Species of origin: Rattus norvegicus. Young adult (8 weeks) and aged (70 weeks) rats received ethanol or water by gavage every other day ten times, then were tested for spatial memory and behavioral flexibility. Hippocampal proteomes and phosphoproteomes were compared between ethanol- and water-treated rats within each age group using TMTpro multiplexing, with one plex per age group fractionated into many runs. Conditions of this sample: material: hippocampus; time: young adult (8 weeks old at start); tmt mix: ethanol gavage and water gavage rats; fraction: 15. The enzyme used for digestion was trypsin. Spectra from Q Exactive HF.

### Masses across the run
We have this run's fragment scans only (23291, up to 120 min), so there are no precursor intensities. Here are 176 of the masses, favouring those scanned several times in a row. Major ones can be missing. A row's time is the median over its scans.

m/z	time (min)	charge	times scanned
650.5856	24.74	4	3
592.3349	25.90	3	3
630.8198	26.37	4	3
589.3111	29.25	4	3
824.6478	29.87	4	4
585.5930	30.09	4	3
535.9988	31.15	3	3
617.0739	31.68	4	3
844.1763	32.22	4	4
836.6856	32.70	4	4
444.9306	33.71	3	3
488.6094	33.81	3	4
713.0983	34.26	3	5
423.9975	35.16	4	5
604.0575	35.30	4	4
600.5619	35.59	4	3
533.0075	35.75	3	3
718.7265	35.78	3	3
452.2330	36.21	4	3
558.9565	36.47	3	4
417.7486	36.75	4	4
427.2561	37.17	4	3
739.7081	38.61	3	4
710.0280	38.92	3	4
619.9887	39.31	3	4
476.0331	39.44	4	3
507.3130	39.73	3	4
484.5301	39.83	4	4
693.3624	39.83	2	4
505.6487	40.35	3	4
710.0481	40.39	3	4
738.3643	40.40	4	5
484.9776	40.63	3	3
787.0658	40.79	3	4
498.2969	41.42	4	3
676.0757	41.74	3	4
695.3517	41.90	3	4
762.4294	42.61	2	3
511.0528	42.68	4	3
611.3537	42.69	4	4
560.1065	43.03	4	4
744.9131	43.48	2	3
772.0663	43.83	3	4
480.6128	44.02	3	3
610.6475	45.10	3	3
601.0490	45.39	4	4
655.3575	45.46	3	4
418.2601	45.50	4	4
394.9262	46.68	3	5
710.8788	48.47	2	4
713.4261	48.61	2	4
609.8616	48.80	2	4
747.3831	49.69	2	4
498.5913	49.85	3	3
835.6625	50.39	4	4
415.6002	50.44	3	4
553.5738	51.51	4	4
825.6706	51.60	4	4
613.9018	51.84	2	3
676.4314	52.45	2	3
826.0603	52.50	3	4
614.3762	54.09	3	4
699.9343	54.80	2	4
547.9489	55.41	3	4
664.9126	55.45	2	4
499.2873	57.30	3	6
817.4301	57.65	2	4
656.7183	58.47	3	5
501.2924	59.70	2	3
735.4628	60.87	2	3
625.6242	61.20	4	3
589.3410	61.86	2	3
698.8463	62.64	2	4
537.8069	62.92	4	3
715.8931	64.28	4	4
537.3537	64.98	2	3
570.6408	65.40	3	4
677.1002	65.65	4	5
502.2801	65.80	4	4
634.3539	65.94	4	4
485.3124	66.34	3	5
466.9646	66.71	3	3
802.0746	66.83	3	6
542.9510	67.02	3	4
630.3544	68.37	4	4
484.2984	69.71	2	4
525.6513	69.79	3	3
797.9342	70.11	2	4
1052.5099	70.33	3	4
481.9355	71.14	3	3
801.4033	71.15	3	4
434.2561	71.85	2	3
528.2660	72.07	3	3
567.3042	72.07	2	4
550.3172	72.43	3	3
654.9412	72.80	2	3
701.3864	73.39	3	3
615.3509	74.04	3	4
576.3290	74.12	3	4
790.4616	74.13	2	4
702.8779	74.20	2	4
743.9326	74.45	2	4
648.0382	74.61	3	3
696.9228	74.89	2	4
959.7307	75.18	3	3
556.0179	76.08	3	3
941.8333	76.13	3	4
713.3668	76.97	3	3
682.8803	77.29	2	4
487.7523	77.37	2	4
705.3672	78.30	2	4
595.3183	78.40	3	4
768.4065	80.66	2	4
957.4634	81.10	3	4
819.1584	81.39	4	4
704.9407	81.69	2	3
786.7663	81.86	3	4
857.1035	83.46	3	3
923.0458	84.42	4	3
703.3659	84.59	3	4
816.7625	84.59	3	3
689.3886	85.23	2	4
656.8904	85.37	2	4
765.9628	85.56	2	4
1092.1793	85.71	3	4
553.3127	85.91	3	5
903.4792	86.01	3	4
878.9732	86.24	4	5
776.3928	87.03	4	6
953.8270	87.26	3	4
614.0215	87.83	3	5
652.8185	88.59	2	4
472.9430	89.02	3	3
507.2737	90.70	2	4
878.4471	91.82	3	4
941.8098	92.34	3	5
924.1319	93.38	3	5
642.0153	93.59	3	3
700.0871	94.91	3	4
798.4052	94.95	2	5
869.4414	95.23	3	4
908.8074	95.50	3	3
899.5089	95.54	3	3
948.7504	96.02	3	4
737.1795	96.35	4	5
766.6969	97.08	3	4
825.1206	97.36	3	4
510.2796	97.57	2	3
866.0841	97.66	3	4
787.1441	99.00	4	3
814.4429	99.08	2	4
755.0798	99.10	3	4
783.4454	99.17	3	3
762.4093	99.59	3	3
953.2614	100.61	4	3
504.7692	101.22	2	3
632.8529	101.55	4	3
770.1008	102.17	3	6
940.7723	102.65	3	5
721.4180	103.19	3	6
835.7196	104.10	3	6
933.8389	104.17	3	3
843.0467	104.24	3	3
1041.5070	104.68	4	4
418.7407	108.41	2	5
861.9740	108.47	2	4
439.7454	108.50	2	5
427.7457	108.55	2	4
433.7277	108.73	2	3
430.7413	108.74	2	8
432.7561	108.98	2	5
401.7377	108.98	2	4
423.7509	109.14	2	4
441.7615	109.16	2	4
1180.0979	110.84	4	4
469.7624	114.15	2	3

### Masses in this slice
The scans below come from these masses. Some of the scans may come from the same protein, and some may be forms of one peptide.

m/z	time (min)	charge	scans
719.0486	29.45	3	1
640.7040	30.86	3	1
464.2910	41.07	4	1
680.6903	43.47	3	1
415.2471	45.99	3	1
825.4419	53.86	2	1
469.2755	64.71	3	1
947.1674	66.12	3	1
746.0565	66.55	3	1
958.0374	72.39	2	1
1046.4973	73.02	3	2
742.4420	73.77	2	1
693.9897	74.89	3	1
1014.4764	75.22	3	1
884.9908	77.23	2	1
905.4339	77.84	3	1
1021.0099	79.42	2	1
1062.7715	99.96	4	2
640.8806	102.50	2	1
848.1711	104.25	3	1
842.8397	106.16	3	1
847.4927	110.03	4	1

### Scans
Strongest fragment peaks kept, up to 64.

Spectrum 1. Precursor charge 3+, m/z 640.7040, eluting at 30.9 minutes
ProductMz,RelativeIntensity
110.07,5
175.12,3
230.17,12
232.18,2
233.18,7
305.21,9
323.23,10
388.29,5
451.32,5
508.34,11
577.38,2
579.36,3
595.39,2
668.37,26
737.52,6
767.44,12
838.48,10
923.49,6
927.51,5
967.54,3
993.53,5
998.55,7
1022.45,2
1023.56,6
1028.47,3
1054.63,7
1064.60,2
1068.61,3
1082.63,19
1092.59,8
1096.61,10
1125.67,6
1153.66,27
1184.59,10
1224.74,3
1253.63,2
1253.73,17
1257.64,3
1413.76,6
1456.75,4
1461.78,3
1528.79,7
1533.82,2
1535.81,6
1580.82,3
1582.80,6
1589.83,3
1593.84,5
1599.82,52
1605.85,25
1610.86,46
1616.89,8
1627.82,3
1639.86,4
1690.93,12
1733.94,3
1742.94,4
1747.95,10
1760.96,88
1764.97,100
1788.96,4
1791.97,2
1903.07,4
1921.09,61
Ion assignments: 451.32 is y1 +K[+304.2071], 508.34 is y2 +G, 668.37 is y3 +C[+57.0215], 767.44 is y4 +V, 838.48 is y5 +A, 1023.56 is y7 +GQ, 737.52 is b1 +[+304.2071]-K[+304.2071], 1082.63 is b4 +C[+57.0215]GQ, 1153.66 is b5 +A, 1054.63 is a4, 1125.67 is a5, 305.21 is intact tag
Match: [+304.2071]-K[+304.2071]C[+57.0215]GQAVC[+57.0215]GK[+304.2071]
Estimated confidence: 99%
Could also be: none in contention
From: WD repeat and FYVE domain-containing protein 1 (Wdfy1, A0A0G2K3L8)

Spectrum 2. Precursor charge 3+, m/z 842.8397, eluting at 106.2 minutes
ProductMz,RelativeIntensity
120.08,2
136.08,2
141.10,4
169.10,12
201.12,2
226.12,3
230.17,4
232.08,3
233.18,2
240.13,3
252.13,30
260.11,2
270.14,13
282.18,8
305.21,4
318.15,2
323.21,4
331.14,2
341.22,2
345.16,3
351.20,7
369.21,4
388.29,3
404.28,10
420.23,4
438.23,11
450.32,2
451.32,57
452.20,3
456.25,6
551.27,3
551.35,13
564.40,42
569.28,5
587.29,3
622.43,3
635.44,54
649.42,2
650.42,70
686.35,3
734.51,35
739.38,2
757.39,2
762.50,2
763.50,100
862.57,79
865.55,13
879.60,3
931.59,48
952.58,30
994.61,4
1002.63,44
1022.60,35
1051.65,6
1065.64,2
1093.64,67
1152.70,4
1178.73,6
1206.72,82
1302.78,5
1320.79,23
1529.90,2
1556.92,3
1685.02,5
Ion assignments: 451.32 is y1 +K[+304.2071], 564.40 is y2 +L, 635.44 is y3 +A, 734.51 is y4 +V, 865.55 is y5 +M, 952.58 is y6 +S, 1051.65 is y7 +V, 1152.70 is y8 +T, 1320.79 is y10 +PA, 404.28 is b1 +[+304.2071]-V, 551.35 is b2 +F, 650.42 is b3 +V, 763.50 is b4 +I, 862.57 is b5 +V, 1022.60 is b6 +C[+57.0215], 1093.64 is b7 +A, 1206.72 is b8 +L, 1302.78 is y10-H2O, 1556.92 is b12-H2O, 622.43 is a3, 994.61 is a6, 1065.64 is a7, 1178.73 is a8, 141.10 is int(PA-CO), 169.10 is int(PA), 201.12 is int(TV), 232.08 is int(C[+57.0215]A), 252.13 is int(PAT-H2O), 260.11 is int(VC[+57.0215]), 270.14 is int(PAT), 282.18 is int(ALP), 318.15 is int(VSM), 331.14 is int(VC[+57.0215]A), 345.16 is int(C[+57.0215]AL), 369.21 is int(PATV), 456.25 is int(PATVS), 587.29 is int(PATVSM), 120.08 is F immonium, 305.21 is intact tag
Match: [+304.2071]-VFVIVC[+57.0215]ALPATVSMVALK[+304.2071]
Estimated confidence: 99%
Could also be: none in contention
From: Synaptic vesicle glycoprotein 2B (Sv2b, Q63564)

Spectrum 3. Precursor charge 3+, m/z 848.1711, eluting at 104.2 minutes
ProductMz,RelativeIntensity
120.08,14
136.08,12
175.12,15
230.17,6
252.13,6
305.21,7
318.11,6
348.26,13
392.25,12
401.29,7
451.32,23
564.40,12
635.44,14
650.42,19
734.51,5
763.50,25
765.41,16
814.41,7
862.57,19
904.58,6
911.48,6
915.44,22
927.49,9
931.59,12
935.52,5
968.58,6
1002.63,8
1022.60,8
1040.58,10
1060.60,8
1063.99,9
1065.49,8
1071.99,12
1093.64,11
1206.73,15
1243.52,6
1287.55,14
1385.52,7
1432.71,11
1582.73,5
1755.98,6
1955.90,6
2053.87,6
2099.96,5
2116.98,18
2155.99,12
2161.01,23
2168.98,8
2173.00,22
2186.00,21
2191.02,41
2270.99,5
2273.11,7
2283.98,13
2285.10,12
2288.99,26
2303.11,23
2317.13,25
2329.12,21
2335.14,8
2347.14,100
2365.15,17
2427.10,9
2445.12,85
Relative to scan 2, this peptide measures about 15.99 Da heavier. The peaks in common include that scan's b5, b6, b7, b8, y1, y2, y3 and y4. Moved by the same mass: that scan's y6 to 968.58.
Ion assignments: 451.32 is y1 +K[+304.2071], 564.40 is y2 +L, 635.44 is y3 +A, 734.51 is y4 +V, 968.58 is y6 +SM[+15.9949], 650.42 is b3 +[+304.2071]-VFV, 763.50 is b4 +I, 862.57 is b5 +V, 1022.60 is b6 +C[+57.0215], 1093.64 is b7 +A, 1206.73 is b8 +L, 904.58 is y6-CH4SO, 120.08 is F immonium, 305.21 is intact tag
Match: [+304.2071]-VFVIVC[+57.0215]ALPATVSM[+15.9949]VALK[+304.2071]
Estimated confidence: 99%
Could also be: none in contention
From: Synaptic vesicle glycoprotein 2B (Sv2b, Q63564)

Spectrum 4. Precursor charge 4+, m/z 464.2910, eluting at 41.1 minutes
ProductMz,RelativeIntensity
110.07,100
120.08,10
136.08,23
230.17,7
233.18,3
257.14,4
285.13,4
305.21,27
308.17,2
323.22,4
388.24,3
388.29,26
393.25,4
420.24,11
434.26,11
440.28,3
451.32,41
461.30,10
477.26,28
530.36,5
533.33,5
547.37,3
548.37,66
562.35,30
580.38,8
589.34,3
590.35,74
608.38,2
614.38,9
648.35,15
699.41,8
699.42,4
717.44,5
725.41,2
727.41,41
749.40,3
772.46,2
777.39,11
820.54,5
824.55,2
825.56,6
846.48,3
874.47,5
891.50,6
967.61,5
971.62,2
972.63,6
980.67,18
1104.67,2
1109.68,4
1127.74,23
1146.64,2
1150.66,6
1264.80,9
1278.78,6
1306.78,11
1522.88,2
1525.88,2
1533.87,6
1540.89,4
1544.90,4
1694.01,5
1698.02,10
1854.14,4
Ion assignments: 451.32 is y1 +K[+304.2071], 548.37 is y2 +P, 980.67 is y3 +K[+304.2071], 1127.74 is y4 +F, 1264.80 is y5 +H, 420.24 is b1 +[+304.2071]-D, 477.26 is b2 +G, 590.35 is b3 +I, 727.41 is b4 +H, 874.47 is b5 +F, 1306.78 is b6 +K[+304.2071], 530.36 is y2-H2O, 562.35 is a3, 699.41 is a4, 846.48 is a5, 1278.78 is a6, 1854.14 is prec, 257.14 is int(HF-CO), 285.13 is int(HF), 308.17 is int(GIH), 580.38 is int(FK[+304.2071]), 717.44 is int(HFK[+304.2071]), 110.07 is H immonium, 120.08 is F immonium, 305.21 is intact tag
Match: [+304.2071]-DGIHFK[+304.2071]PK[+304.2071]
Estimated confidence: 99%
Could also be: none in contention
From: Neural cell adhesion molecule L1 (L1cam, Q05695)

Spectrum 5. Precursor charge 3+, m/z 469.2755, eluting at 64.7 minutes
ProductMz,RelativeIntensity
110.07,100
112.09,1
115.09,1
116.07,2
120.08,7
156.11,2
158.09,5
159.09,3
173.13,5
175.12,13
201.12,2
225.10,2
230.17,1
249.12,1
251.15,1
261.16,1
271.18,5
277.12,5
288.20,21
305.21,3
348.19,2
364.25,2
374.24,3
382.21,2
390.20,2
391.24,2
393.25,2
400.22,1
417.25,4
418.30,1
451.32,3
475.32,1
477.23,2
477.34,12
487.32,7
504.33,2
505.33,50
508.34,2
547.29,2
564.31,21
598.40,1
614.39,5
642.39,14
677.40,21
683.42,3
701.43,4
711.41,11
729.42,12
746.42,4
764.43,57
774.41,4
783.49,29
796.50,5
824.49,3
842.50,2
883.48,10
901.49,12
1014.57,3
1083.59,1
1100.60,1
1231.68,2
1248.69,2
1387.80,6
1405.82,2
Ion assignments: 175.12 is y1 +R, 288.20 is y2 +L, 417.25 is y3 +E, 564.31 is y4 +F, 677.40 is y5 +L, 764.43 is y6 +S, 901.49 is y7 +H, 1014.57 is y8 +L, 505.33 is b2 +[+304.2071]-SL, 642.39 is b3 +H, 729.42 is b4 +S, 842.50 is b5 +L, 158.09 is y1-NH3, 271.18 is y2-NH3, 400.22 is y3-NH3, 547.29 is y4-NH3, 746.42 is y6-H2O, 883.48 is y7-H2O, 487.32 is b2-H2O, 711.41 is b4-H2O, 824.49 is b5-H2O, 1100.60 is b7-H2O, 364.25 is a1, 477.34 is a2, 614.39 is a3, 701.43 is a4, 1405.82 is prec, 173.13 is int(SL-CO), 201.12 is int(SL), 225.10 is int(HS), 249.12 is int(FE-CO), 251.15 is int(LH), 261.16 is int(LF), 277.12 is int(FE), 348.19 is int(SLF), 390.20 is int(LFE), 477.23 is int(SLFE), 110.07 is H immonium, 112.09 is R-NH3 immonium, 120.08 is F immonium, 305.21 is intact tag
Match: [+304.2071]-SLHSLFELR
Estimated confidence: 99%
Could also be: none in contention
From: Sodium-driven chloride bicarbonate exchanger (Slc4a10, Q80ZA5) (or a close relative)

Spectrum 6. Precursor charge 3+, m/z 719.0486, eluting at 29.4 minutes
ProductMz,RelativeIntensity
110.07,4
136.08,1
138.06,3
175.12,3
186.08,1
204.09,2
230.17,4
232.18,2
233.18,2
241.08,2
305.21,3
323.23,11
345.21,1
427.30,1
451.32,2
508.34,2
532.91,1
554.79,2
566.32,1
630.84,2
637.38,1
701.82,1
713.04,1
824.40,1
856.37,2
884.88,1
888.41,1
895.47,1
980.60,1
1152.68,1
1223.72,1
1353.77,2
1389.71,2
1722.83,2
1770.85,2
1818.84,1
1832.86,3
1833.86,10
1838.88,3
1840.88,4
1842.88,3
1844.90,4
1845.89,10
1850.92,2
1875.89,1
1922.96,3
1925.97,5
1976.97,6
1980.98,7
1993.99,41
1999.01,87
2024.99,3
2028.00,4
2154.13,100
Ion assignments: 451.32 is y1 +K[+304.2071], 508.34 is y2 +G, 637.38 is y3 +E, 895.47 is y5 +EE, 980.60 is b4, 566.32 is b5^2+ +E[+21.9819], 630.84 is b6^2+ +E, 1389.71 is b7 +E, 824.40 is b9^2+ +EE, 713.04 is prec-H2O^3+, 305.21 is intact tag
Match: [+304.2071]-GGK[+304.2071]EEEEEEGK[+304.2071] and a sodium ion in place of a proton (+21.982 Da), position not fixed by the fragments
Estimated confidence: 40%
Could also be: none in contention
From: Secretogranin-1 (Chgb, O35314), if the peptide is right

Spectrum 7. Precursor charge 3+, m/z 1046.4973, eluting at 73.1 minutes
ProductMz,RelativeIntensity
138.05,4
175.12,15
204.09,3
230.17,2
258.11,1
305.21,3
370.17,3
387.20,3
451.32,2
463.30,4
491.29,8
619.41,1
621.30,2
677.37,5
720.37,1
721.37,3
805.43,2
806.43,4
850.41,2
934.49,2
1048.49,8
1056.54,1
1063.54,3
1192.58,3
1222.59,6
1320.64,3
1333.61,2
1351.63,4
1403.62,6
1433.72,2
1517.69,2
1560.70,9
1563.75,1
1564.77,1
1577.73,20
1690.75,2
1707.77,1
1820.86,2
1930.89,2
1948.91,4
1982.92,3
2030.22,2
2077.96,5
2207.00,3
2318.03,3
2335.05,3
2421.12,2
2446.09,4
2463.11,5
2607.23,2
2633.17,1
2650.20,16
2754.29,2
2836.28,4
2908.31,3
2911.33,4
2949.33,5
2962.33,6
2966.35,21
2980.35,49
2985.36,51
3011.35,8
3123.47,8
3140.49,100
Ion assignments: 175.12 is y1 +R, 387.20 is y3 +PD, 621.30 is y5 +SF, 720.37 is y6 +V, 491.29 is b1 +[+304.2071]-W, 677.37 is b2 +W, 805.43 is b3 +Q, 370.17 is y3-NH3, 463.30 is a1, 305.21 is intact tag
Match: [+304.2071]-WWQQEEQLEPEESREEVSFPDR
Estimated confidence: 90%
Could also be: none in contention
From: Secretogranin-1 (Chgb, O35314)

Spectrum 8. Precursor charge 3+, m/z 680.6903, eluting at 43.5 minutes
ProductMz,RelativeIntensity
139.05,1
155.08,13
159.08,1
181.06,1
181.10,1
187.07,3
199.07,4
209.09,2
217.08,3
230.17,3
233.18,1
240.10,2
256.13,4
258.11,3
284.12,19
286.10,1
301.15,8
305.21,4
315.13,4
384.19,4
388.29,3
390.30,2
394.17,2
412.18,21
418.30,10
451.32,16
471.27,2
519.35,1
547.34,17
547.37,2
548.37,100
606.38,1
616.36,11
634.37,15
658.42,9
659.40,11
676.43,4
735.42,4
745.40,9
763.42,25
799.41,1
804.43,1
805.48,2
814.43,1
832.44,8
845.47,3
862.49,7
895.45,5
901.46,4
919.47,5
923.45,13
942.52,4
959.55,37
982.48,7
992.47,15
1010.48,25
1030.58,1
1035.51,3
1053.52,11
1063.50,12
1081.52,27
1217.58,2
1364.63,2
Ion assignments: 451.32 is y1 +K[+304.2071], 548.37 is y2 +P, 676.43 is y3 +Q, 805.48 is y4 +E, 862.49 is y5 +G, 959.55 is y6 +P, 1030.58 is y7 +A, 418.30 is b1 +[+304.2071]-L, 547.34 is b2 +E, 634.37 is b3 +S, 763.42 is b4 +E, 923.45 is b5 +C[+57.0215], 1010.48 is b6 +S, 1081.52 is b7 +A, 1364.63 is b10 +PGE, 658.42 is y3-H2O, 659.40 is y3-NH3, 845.47 is y5-NH3, 942.52 is y6-NH3, 471.27 is y6-H2O^2+, 616.36 is b3-H2O, 745.40 is b4-H2O, 992.47 is b6-H2O, 1063.50 is b7-H2O, 1217.58 is b9-H2O, 390.30 is a1, 519.35 is a2, 606.38 is a3, 735.42 is a4, 895.45 is a5, 982.48 is a6, 1053.52 is a7, 155.08 is int(PG), 159.08 is int(SA), 187.07 is int(GE), 199.07 is int(ES-H2O), 217.08 is int(ES), 240.10 is int(EQ-H2O), 256.13 is int(SAP), 258.11 is int(EQ), 284.12 is int(PGE), 315.13 is int(GEQ), 412.18 is int(PGEQ), 305.21 is intact tag
Match: [+304.2071]-LESEC[+57.0215]SAPGEQPK[+304.2071]
Estimated confidence: 99%
Could also be: none in contention
From: Sodium-driven chloride bicarbonate exchanger (Slc4a10, Q80ZA5) (or a close relative)

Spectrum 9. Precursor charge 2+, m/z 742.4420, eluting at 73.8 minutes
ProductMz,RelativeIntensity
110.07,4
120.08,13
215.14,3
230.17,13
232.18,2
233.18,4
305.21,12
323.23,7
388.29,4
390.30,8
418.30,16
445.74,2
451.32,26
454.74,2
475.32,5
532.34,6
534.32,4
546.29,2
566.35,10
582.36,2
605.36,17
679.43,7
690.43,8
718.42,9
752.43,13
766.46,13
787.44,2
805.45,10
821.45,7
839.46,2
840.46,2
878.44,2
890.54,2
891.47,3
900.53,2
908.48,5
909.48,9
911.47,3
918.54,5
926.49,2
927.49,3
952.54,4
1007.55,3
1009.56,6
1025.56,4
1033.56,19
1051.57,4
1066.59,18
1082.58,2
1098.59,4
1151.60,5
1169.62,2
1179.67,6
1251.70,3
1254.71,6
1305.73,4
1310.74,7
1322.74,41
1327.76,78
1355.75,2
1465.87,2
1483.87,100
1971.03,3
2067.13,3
Ion assignments: 451.32 is y1 +K[+304.2071], 566.35 is y2 +D, 679.43 is y3 +L, 766.46 is y4 +S, 952.54 is y5 +W, 1009.56 is y6 +G, 1066.59 is y7 +G, 418.30 is b1 +[+304.2071]-L, 475.32 is b2 +G, 532.34 is b3 +G, 718.42 is b4 +W, 805.45 is b5 +S, 918.54 is b6 +L, 1033.56 is b7 +D, 787.44 is b5-H2O, 900.53 is b6-H2O, 390.30 is a1, 690.43 is a4, 890.54 is a6, 1483.87 is prec, 305.21 is intact tag
Match: [+304.2071]-LGGWSLDK[+304.2071]
Estimated confidence: 99%
Could also be: none in contention
From: Teneurin-2 (Tenm2, Q9R1K2)

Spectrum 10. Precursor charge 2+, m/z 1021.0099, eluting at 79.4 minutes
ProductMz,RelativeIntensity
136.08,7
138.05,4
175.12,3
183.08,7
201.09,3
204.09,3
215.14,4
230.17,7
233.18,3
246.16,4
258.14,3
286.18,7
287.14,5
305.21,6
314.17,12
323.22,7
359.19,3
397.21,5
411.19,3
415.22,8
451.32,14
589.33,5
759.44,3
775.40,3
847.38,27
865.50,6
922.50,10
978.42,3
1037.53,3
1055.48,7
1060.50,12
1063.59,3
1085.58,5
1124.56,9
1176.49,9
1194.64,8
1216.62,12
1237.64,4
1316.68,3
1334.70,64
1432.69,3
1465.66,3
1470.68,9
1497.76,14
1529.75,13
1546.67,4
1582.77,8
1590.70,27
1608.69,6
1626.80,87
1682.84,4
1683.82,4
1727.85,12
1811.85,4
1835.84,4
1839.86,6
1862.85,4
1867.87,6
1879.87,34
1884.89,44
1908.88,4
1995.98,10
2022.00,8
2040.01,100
Ion assignments: none made
Match: no peptide assigned

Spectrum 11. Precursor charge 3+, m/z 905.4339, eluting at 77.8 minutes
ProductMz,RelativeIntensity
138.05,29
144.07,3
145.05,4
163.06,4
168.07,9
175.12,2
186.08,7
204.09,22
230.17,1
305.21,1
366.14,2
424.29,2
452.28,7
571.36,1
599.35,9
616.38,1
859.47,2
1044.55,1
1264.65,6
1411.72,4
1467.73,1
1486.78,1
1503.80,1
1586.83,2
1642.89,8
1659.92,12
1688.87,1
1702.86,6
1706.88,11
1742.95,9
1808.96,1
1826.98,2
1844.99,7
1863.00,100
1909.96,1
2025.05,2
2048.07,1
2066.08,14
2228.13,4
Ion assignments: 175.12 is y1 +R, 616.38 is y6, 452.28 is b1 +[+304.2071]-F, 599.35 is b2 +F, 859.47 is b4 +PY, 1044.55 is b6 +AN, 424.29 is a1, 571.36 is a2, 138.05 is oxonium HexNAc fragment, 144.07 is oxonium HexNAc fragment, 168.07 is oxonium HexNAc-2H2O, 186.08 is oxonium HexNAc-H2O, 204.09 is oxonium HexNAc, 366.14 is oxonium HexHexNAc, 1659.92 is Y0, 1863.00 is Y1, 2066.08 is Y2, 2228.13 is Y3, 305.21 is intact tag
Match: [+304.2071]-FFPYAN[+1054.3700]GTLGIR
Estimated confidence: 90%
Could also be: none in contention
From: a variant or close relative of Neural cell adhesion molecule L1 (L1cam, Q05695)

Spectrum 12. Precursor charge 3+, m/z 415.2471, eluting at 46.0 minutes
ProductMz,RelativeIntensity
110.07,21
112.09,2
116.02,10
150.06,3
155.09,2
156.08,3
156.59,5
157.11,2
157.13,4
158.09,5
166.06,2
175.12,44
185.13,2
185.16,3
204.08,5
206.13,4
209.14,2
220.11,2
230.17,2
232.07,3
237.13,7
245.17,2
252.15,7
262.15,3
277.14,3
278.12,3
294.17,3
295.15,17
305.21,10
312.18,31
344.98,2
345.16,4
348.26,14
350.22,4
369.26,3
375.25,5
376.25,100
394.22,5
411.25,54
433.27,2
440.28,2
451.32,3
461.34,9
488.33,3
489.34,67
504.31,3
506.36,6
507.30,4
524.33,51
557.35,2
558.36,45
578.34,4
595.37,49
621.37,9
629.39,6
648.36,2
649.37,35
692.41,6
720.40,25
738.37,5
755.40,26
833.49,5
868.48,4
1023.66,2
Ion assignments: 175.12 is y1 +R, 312.18 is y2 +H, 156.59 is y2^2+, 411.25 is y3 +V, 206.13 is y3^2+, 524.33 is y4 +L, 595.37 is y5 +A, 755.40 is y6 +C[+57.0215], 868.48 is y7 +L, 376.25 is b1 +[+304.2071]-A, 489.34 is b2 +L, 649.37 is b3 +C[+57.0215], 720.40 is b4 +A, 833.49 is b5 +L, 157.11 is y1-H2O, 158.09 is y1-NH3, 294.17 is y2-H2O, 295.15 is y2-NH3, 394.22 is y3-NH3, 507.30 is y4-NH3, 578.34 is y5-NH3, 738.37 is y6-NH3, 348.26 is a1, 461.34 is a2, 621.37 is a3, 692.41 is a4, 157.13 is int(AL-CO), 185.13 is int(AL), 204.08 is int(C[+57.0215]A-CO), 209.14 is int(VH-CO), 232.07 is int(C[+57.0215]A), 237.13 is int(VH), 345.16 is int(LC[+57.0215]A), 350.22 is int(LVH), 110.07 is H immonium, 112.09 is R-NH3 immonium, 305.21 is intact tag
Match: [+304.2071]-ALC[+57.0215]ALVHR
Estimated confidence: 99%
Could also be: none in contention
From: [F-actin]-monooxygenase MICAL1 (Mical1, D3ZBP4)

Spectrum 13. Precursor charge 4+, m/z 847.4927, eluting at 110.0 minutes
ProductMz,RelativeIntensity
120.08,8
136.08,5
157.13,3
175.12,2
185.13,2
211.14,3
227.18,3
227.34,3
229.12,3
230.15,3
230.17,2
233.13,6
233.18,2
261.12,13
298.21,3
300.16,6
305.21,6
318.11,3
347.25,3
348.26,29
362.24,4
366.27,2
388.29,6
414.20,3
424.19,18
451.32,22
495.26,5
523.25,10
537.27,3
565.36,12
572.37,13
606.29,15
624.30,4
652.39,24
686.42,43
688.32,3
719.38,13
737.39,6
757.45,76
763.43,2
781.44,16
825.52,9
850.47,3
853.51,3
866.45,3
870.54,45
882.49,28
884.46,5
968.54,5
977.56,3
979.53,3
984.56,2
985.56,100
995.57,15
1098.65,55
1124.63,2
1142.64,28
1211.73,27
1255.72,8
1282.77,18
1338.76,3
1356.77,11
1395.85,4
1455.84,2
Ion assignments: 451.32 is y1 +K[+304.2071], 565.36 is y2 +N, 652.39 is y3 +S, 781.44 is y4 +E, 882.49 is y5 +T, 995.57 is y6 +L, 1142.64 is y7 +F, 1255.72 is y8 +I, 1356.77 is y9 +T, 1455.84 is y10 +V, 362.24 is b1 +[+304.2071]-G, 572.37 is b3 +PL, 686.42 is b4 +N, 757.45 is b5 +A, 870.54 is b6 +I, 985.56 is b7 +D, 1098.65 is b8 +L, 1211.73 is b9 +L, 1282.77 is b10 +A, 1395.85 is b11 +I, 763.43 is y4-H2O, 977.56 is y6-H2O, 1124.63 is y7-H2O, 1338.76 is y9-H2O, 853.51 is b6-NH3, 968.54 is b7-NH3, 157.13 is int(AI-CO), 185.13 is int(AI), 211.14 is int(PL), 227.18 is int(LL), 229.12 is int(ID), 233.13 is int(PY-CO), 261.12 is int(PY), 298.21 is int(LLA), 300.16 is int(AID), 414.20 is int(NAID), 424.19 is int(PYY), 523.25 is int(PYYV), 537.27 is int(LPYY), 624.30 is int(PYYVT), 737.39 is int(PYYVTI), 120.08 is F immonium, 136.08 is Y immonium, 305.21 is intact tag
Match: [+304.2071]-GPLNAIDLLAILPYYVTIFLTESNK[+304.2071]
Estimated confidence: 99%
Could also be: none in contention
From: Potassium voltage-gated channel subfamily B member 1 (Kcnb1, P15387)

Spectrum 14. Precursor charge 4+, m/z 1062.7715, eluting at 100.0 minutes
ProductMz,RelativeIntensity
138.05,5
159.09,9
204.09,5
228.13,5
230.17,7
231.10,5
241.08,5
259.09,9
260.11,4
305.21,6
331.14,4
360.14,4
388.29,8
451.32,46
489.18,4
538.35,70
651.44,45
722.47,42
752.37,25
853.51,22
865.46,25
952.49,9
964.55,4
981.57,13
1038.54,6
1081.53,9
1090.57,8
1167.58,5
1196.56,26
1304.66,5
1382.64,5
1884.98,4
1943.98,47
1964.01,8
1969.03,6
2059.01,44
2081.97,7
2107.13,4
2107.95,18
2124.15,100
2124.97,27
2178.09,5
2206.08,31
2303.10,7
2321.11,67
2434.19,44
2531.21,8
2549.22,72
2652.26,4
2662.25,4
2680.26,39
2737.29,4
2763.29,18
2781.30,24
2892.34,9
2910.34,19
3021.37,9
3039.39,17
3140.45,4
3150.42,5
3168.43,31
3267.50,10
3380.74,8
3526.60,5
Ion assignments: 451.32 is y1 +K[+304.2071], 538.35 is y2 +S, 651.44 is y3 +L, 722.47 is y4 +A, 853.51 is y5 +M, 981.57 is y6 +Q, 752.37 is b5, 865.46 is b6 +I, 952.49 is b7 +S, 1081.53 is b8 +E, 1196.56 is b9 +D, 1382.64 is b10 +W, 1943.98 is b12 +EK[+304.2071], 2059.01 is b13 +D, 2206.08 is b14 +F, 2321.11 is b15 +D, 2434.19 is b16 +L, 2549.22 is b17 +D, 2680.26 is b18 +M, 2781.30 is b19 +T, 2910.34 is b20 +E, 3039.39 is b21 +E, 3168.43 is b22 +E, 3267.50 is b23 +V, 3526.60 is b25 +QM, 964.55 is y6-NH3, 2303.10 is b15-H2O, 2531.21 is b17-H2O, 2662.25 is b18-H2O, 2763.29 is b19-H2O, 2892.34 is b20-H2O, 3021.37 is b21-H2O, 3150.42 is b22-H2O, 2178.09 is a14, 2652.26 is a18, 3140.45 is a22, 228.13 is int(VQ), 231.10 is int(TE), 241.08 is int(EE-H2O), 259.09 is int(EE), 260.11 is int(QM), 331.14 is int(QMA), 360.14 is int(TEE), 489.18 is int(TEEE), 159.09 is W immonium, 305.21 is intact tag
Match: [+304.2071]-GSSTDISEDWEK[+304.2071]DFDLDMTEEEVQMALSK[+304.2071]
Estimated confidence: 99%
Could also be: none in contention
From: BSD domain containing 1 (Bsdc1, A0A8I6AS17)

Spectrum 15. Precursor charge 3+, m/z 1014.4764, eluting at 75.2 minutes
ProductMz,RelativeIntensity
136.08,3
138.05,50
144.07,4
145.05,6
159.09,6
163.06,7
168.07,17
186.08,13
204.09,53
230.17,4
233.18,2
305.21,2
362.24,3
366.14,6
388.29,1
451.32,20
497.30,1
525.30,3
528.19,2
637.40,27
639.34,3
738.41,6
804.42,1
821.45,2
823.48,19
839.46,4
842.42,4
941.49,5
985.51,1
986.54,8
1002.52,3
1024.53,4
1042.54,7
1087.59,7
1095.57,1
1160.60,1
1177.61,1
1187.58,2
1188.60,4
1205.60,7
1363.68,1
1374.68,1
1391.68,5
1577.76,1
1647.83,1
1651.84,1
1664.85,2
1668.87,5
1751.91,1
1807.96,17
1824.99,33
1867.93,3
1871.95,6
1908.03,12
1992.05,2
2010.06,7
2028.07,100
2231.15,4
Ion assignments: 451.32 is y1 +K[+304.2071], 637.40 is y2 +W, 823.48 is y3 +W, 986.54 is y4 +Y, 1087.59 is y5 +T, 362.24 is b1 +[+304.2071]-G, 525.30 is b2 +Y, 639.34 is b3 +N, 738.41 is b4 +V, 839.46 is b5 +T, 1002.52 is b6 +Y, 1188.60 is b7 +W, 1374.68 is b8 +W, 821.45 is b5-H2O, 497.30 is a2, 1160.60 is a7, 138.05 is oxonium HexNAc fragment, 144.07 is oxonium HexNAc fragment, 168.07 is oxonium HexNAc-2H2O, 186.08 is oxonium HexNAc-H2O, 204.09 is oxonium HexNAc, 366.14 is oxonium HexHexNAc, 528.19 is oxonium Hex2HexNAc, 1824.99 is Y0, 2028.07 is Y1, 2231.15 is Y2, 136.08 is Y immonium, 159.09 is W immonium, 305.21 is intact tag
Match: [+304.2071]-GYN[+1216.4229]VTYWWK[+304.2071]
Estimated confidence: 90%
Could also be: none in contention
From: Neural cell adhesion molecule L1 (L1cam, Q05695)

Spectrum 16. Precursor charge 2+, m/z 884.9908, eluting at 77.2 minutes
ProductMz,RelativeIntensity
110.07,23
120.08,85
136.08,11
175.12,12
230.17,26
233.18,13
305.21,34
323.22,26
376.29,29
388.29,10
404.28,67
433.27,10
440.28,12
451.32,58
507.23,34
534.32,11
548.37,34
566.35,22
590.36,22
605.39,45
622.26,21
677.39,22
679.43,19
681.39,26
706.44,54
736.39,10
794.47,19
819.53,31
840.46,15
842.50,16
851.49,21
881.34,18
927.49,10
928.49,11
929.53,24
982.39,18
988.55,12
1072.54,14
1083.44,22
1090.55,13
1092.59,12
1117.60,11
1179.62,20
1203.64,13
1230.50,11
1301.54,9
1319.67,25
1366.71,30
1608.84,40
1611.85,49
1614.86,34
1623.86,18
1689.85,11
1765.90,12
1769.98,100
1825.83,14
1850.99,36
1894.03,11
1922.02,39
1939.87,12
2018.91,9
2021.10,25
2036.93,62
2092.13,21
Ion assignments: 451.32 is y1 +K[+304.2071], 566.35 is y2 +D, 679.43 is y3 +L, 842.50 is y4 +Y, 929.53 is y5 +S, 1092.59 is y6 +Y, 1179.62 is y7 +S, 404.28 is b1 +[+304.2071]-V, 590.36 is b2 +W, 677.39 is b3 +S, 840.46 is b4 +Y, 927.49 is b5 +S, 1090.55 is b6 +Y, 1203.64 is b7 +L, 1072.54 is b6-H2O, 376.29 is a1, 136.08 is Y immonium, 305.21 is intact tag, 928.49 is b5 iso1
Match: [+304.2071]-VWSYSYLDK[+304.2071]
Estimated confidence: 99%
Could also be: none in contention
From: Teneurin-2 (Tenm2, Q9R1K2)

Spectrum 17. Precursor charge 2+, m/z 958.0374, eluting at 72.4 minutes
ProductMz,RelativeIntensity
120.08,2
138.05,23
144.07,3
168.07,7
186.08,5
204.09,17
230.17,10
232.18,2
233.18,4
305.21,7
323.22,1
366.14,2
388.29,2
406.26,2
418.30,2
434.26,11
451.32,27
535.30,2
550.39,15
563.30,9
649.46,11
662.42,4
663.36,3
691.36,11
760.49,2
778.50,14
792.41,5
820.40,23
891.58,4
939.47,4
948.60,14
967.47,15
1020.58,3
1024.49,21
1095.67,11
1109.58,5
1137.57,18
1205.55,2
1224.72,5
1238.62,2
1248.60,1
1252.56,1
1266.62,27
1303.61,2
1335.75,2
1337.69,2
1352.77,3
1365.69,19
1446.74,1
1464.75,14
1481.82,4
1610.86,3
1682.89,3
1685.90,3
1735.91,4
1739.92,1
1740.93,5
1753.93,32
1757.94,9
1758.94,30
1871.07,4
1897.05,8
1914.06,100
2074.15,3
Ion assignments: 451.32 is y1 +K[+304.2071], 550.39 is y2 +V, 649.46 is y3 +V, 778.50 is y4 +E, 891.58 is y5 +I, 948.60 is y6 +G, 1095.67 is y7 +F, 1224.72 is y8 +E, 1352.77 is y9 +Q, 1481.82 is y10 +E, 434.26 is b1 +[+304.2071]-E, 563.30 is b2 +E, 691.36 is b3 +Q, 820.40 is b4 +E, 967.47 is b5 +F, 1024.49 is b6 +G, 1137.57 is b7 +I, 1266.62 is b8 +E, 1365.69 is b9 +V, 1464.75 is b10 +V, 760.49 is y4-H2O, 1335.75 is y9-NH3, 1248.60 is b8-H2O, 1446.74 is b10-H2O, 406.26 is a1, 535.30 is a2, 663.36 is a3, 792.41 is a4, 939.47 is a5, 1109.58 is a7, 1238.62 is a8, 1337.69 is a9, 120.08 is F immonium, 305.21 is intact tag
Match: [+304.2071]-EEQEFGIEVVK[+304.2071]
Estimated confidence: 99%
Could also be: none in contention
From: Protein cereblon (Crbn, Q56AP7)

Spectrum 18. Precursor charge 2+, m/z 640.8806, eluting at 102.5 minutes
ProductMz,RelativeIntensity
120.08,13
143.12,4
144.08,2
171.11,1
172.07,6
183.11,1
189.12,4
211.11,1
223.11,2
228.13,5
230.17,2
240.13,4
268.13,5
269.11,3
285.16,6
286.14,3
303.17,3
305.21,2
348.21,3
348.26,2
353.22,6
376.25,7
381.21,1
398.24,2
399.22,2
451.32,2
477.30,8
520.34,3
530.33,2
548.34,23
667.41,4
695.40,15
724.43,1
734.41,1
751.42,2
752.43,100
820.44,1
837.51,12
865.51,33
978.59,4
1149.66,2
Ion assignments: 189.12 is y2 +GL, 303.17 is y3 +N, 376.25 is b1 +[+304.2071]-A, 477.30 is b2 +T, 548.34 is b3 +A, 695.40 is b4 +F, 752.43 is b5 +G, 865.51 is b6 +I, 978.59 is b7 +L, 1149.66 is b9 +NG, 171.11 is y2-H2O, 285.16 is y3-H2O, 286.14 is y3-NH3, 398.24 is y4-H2O, 399.22 is y4-NH3, 530.33 is b3-H2O, 734.41 is b5-H2O, 348.26 is a1, 520.34 is a3, 667.41 is a4, 724.43 is a5, 837.51 is a6, 144.08 is int(NG-CO), 172.07 is int(NG), 228.13 is int(LN), 120.08 is F immonium, 305.21 is intact tag
Match: [+304.2071]-ATAFGILNGL
Estimated confidence: 99%
Could also be: none in contention
From: Synaptic vesicle glycoprotein 2B (Sv2b, Q63564)

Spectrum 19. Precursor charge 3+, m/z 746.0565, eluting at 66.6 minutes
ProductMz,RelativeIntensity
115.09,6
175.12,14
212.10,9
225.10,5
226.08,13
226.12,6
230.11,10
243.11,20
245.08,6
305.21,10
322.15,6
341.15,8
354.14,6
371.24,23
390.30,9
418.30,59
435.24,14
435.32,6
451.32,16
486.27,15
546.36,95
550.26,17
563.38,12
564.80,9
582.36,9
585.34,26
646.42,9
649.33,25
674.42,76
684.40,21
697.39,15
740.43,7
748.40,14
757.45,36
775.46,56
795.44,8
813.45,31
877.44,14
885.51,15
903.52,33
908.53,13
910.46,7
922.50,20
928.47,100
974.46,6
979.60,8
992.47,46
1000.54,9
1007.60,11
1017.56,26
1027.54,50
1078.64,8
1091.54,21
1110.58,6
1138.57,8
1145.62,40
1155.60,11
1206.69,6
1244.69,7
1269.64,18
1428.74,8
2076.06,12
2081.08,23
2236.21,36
Ion assignments: 175.12 is y1 +R, 322.15 is y2 +M[+15.9949], 435.24 is y3 +I, 550.26 is y4 +D, 649.33 is y5 +V, 748.40 is y6 +V, 877.44 is y7 +E, 992.47 is y8 +D, 1091.54 is y9 +V, 418.30 is b1 +[+304.2071]-L, 546.36 is b2 +Q, 674.42 is b3 +Q, 775.46 is b4 +T, 903.52 is b5 +Q, 1017.56 is b6 +N, 1145.62 is b7 +Q, 1244.69 is b8 +V, 371.24 is y3-CH4SO, 486.27 is y4-CH4SO, 585.34 is y5-CH4SO, 684.40 is y6-CH4SO, 813.45 is y7-CH4SO, 928.47 is y8-CH4SO, 974.46 is y8-H2O, 1027.54 is y9-CH4SO, 1155.60 is y10-CH4SO, 1269.64 is y11-CH4SO, 757.45 is b4-H2O, 885.51 is b5-H2O, 1000.54 is b6-NH3, 390.30 is a1, 646.42 is a3, 212.10 is int(QT-H2O), 230.11 is int(QT), 243.11 is int(QN), 245.08 is int(DE), 305.21 is intact tag
Match: [+304.2071]-LQQTQNQVDEVVDIM[+15.9949]R
Estimated confidence: 99%
Could also be: none in contention
From: Vesicle-associated membrane protein 3 (Vamp3, P63025)

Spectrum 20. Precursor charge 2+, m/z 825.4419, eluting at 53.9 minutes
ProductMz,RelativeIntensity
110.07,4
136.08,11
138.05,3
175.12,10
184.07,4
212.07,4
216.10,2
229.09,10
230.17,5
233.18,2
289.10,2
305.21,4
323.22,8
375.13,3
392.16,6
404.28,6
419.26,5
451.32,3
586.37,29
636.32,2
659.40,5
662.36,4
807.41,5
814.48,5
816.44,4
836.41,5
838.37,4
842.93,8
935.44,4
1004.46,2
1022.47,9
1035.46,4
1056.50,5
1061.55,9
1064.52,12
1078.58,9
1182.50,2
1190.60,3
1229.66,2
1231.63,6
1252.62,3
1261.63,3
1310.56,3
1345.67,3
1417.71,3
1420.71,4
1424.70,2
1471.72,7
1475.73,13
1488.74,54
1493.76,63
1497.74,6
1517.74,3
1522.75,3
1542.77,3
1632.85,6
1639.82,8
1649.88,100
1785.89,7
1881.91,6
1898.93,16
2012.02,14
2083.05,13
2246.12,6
Ion assignments: 175.12 is y1 +R, 586.37 is y5, 814.48 is y7 +LD, 1231.63 is y12, 419.26 is b1 +[+304.2071]-N, 836.41 is b6, 1064.52 is b8 +LD, 816.44 is prec-H2O^2+, 1649.88 is prec, 305.21 is intact tag
Match: [+304.2071]-NGGSSELDLQGIR
Estimated confidence: 90%
Could also be: none in contention
From: Canopy FGF signaling regulator 2 (Cnpy2, F7F9V5)

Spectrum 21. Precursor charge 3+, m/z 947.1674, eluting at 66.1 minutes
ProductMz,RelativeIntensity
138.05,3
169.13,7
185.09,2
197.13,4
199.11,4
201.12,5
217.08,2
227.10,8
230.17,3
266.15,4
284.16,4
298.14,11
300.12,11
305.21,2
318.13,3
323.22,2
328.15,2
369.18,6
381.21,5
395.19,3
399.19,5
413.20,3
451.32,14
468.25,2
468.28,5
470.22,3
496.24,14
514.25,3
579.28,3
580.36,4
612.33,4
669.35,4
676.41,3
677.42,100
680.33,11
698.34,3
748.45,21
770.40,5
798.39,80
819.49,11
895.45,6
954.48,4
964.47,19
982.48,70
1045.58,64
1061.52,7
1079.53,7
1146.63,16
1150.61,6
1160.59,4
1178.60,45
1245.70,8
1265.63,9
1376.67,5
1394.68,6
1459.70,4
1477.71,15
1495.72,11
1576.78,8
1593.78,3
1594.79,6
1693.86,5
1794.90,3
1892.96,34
Ion assignments: 451.32 is y1 +K[+304.2071], 580.36 is y2 +E, 677.42 is y3 +P, 748.45 is y4 +A, 819.49 is y5 +A, 1045.58 is y7 +PE, 1146.63 is y8 +T, 1245.70 is y9 +V, 468.28 is b1 +[+304.2071]-Y, 612.33 is b3 +GS, 669.35 is b4 +G, 798.39 is b5 +E, 895.45 is b6 +P, 982.48 is b7 +S, 1079.53 is b8 +P, 1178.60 is b9 +V, 1265.63 is b10 +S, 1394.68 is b11 +E, 1495.72 is b12 +T, 1594.79 is b13 +V, 1693.86 is b14 +V, 1794.90 is b15 +T, 964.47 is b7-H2O, 1061.52 is b8-H2O, 1160.59 is b9-H2O, 1376.67 is b11-H2O, 1477.71 is b12-H2O, 1576.78 is b13-H2O, 770.40 is a5, 954.48 is a7, 1150.61 is a9, 169.13 is int(PV-CO), 185.09 is int(PS), 197.13 is int(PV), 199.11 is int(TP), 201.12 is int(TV), 217.08 is int(SE), 227.10 is int(EP), 266.15 is int(SPV-H2O), 284.16 is int(SPV), 298.14 is int(PEA), 300.12 is int(SET-H2O), 318.13 is int(SET), 328.15 is int(TPE), 369.18 is int(PEAA), 381.21 is int(PSPV), 399.19 is int(TPEA), 413.20 is int(PVSE), 468.25 is int(PSPVS), 514.25 is int(PVSET), 305.21 is intact tag
Match: [+304.2071]-YGSGEPSPVSETVVTPEAAPEK[+304.2071]
Estimated confidence: 99%
Could also be: none in contention
From: a variant or close relative of Neural cell adhesion molecule L1 (L1cam, Q05695)

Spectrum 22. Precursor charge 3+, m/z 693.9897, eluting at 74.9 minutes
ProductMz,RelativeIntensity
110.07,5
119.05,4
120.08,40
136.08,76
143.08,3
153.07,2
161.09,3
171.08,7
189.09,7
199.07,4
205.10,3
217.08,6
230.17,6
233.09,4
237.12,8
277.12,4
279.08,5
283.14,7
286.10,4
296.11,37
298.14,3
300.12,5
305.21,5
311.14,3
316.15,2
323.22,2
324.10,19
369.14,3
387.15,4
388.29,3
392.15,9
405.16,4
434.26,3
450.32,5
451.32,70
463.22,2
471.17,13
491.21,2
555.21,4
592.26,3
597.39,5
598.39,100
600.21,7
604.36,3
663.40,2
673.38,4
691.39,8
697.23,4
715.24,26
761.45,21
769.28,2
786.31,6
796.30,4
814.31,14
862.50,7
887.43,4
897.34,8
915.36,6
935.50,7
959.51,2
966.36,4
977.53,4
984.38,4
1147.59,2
Ion assignments: 451.32 is y1 +K[+304.2071], 598.39 is y2 +F, 761.45 is y3 +Y, 862.50 is y4 +T, 977.53 is y5 +D, 324.10 is b2 +C[+57.0215]Y, 471.17 is b3 +F, 600.21 is b4 +E, 715.24 is b5 +D, 814.31 is b6 +V, 915.36 is b7 +T, 959.51 is y5-H2O, 1147.59 is y7-H2O, 697.23 is b5-H2O, 796.30 is b6-H2O, 897.34 is b7-H2O, 984.38 is b8-H2O, 296.11 is a2, 786.31 is a6, 161.09 is int(TS-CO), 171.08 is int(TS-H2O), 189.09 is int(TS), 199.07 is int(TD-H2O), 217.08 is int(TD), 277.12 is int(FE), 283.14 is int(YF-CO), 298.14 is int(DVT-H2O), 311.14 is int(YF), 316.15 is int(DVT), 392.15 is int(FED), 405.16 is int(TSTD), 491.21 is int(FEDV), 555.21 is int(YFED), 120.08 is F immonium, 136.08 is Y immonium, 305.21 is intact tag
Match: C[+57.0215]YFEDVTSTDTYFK[+304.2071]
Estimated confidence: 99%
Could also be: none in contention
From: Synaptic vesicle glycoprotein 2B (Sv2b, Q63564)

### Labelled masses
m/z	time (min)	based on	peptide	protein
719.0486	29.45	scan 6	[+304.2071]-GGK[+304.2071]EEEEEEGK[+304.2071] with a sodium ion in place of a proton (+21.982 Da) (unlocalised) (only a guess)	Chgb, if the peptide is right
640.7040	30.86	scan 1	[+304.2071]-K[+304.2071]C[+57.0215]GQAVC[+57.0215]GK[+304.2071]	Wdfy1
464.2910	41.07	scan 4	[+304.2071]-DGIHFK[+304.2071]PK[+304.2071]	L1cam
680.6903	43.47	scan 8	[+304.2071]-LESEC[+57.0215]SAPGEQPK[+304.2071]	Slc4a10 (or a close relative)
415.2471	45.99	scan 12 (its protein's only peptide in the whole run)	[+304.2071]-ALC[+57.0215]ALVHR	Mical1 (rests on one peptide)
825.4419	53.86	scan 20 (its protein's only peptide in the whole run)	[+304.2071]-NGGSSELDLQGIR	Cnpy2 (rests on one peptide)
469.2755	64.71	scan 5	[+304.2071]-SLHSLFELR	Slc4a10 (or a close relative)
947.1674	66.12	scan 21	[+304.2071]-YGSGEPSPVSETVVTPEAAPEK[+304.2071]	a variant or close relative of L1cam
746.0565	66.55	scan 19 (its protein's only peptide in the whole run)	[+304.2071]-LQQTQNQVDEVVDIM[+15.9949]R	Vamp3 (rests on one peptide)
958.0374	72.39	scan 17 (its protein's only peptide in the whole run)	[+304.2071]-EEQEFGIEVVK[+304.2071]	Crbn (rests on one peptide)
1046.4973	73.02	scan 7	[+304.2071]-WWQQEEQLEPEESREEVSFPDR	Chgb
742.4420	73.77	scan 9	[+304.2071]-LGGWSLDK[+304.2071]	Tenm2
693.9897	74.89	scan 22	C[+57.0215]YFEDVTSTDTYFK[+304.2071]	Sv2b
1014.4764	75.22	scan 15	[+304.2071]-GYN[+1216.4229]VTYWWK[+304.2071]	L1cam
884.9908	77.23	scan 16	[+304.2071]-VWSYSYLDK[+304.2071]	Tenm2
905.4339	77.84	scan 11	[+304.2071]-FFPYAN[+1054.3700]GTLGIR	a variant or close relative of L1cam
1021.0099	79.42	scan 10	unassigned	-
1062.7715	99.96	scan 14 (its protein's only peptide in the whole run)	[+304.2071]-GSSTDISEDWEK[+304.2071]DFDLDMTEEEVQMALSK[+304.2071]	Bsdc1 (rests on one peptide)
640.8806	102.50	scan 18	[+304.2071]-ATAFGILNGL	Sv2b
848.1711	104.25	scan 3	[+304.2071]-VFVIVC[+57.0215]ALPATVSM[+15.9949]VALK[+304.2071]	Sv2b
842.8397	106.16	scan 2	[+304.2071]-VFVIVC[+57.0215]ALPATVSMVALK[+304.2071]	Sv2b
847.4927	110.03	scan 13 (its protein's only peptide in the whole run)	[+304.2071]-GPLNAIDLLAILPYYVTIFLTESNK[+304.2071]	Kcnb1 (rests on one peptide)

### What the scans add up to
- Scans 2, 3, 18 and 22: 3 peptides of Synaptic vesicle glycoprotein 2B (Sv2b, Q63564). These scans cover residues 278-295, 477-490 and 624-633 of its 683 residues.
- Scans 4, 11, 15 and 21: 4 peptides of Neural cell adhesion molecule L1 (L1cam, Q05695) or of its close relatives.
- Scans 5 and 8: 2 peptides of Sodium-driven chloride bicarbonate exchanger (Slc4a10, Q80ZA5). These scans cover residues 163-171 and 889-901 of its 1117 residues. Each could also come from a close relative.
- Scans 9 and 16: 2 peptides of Teneurin-2 (Tenm2, Q9R1K2). These scans cover residues 1176-1183 and 1931-1939 of its 2774 residues.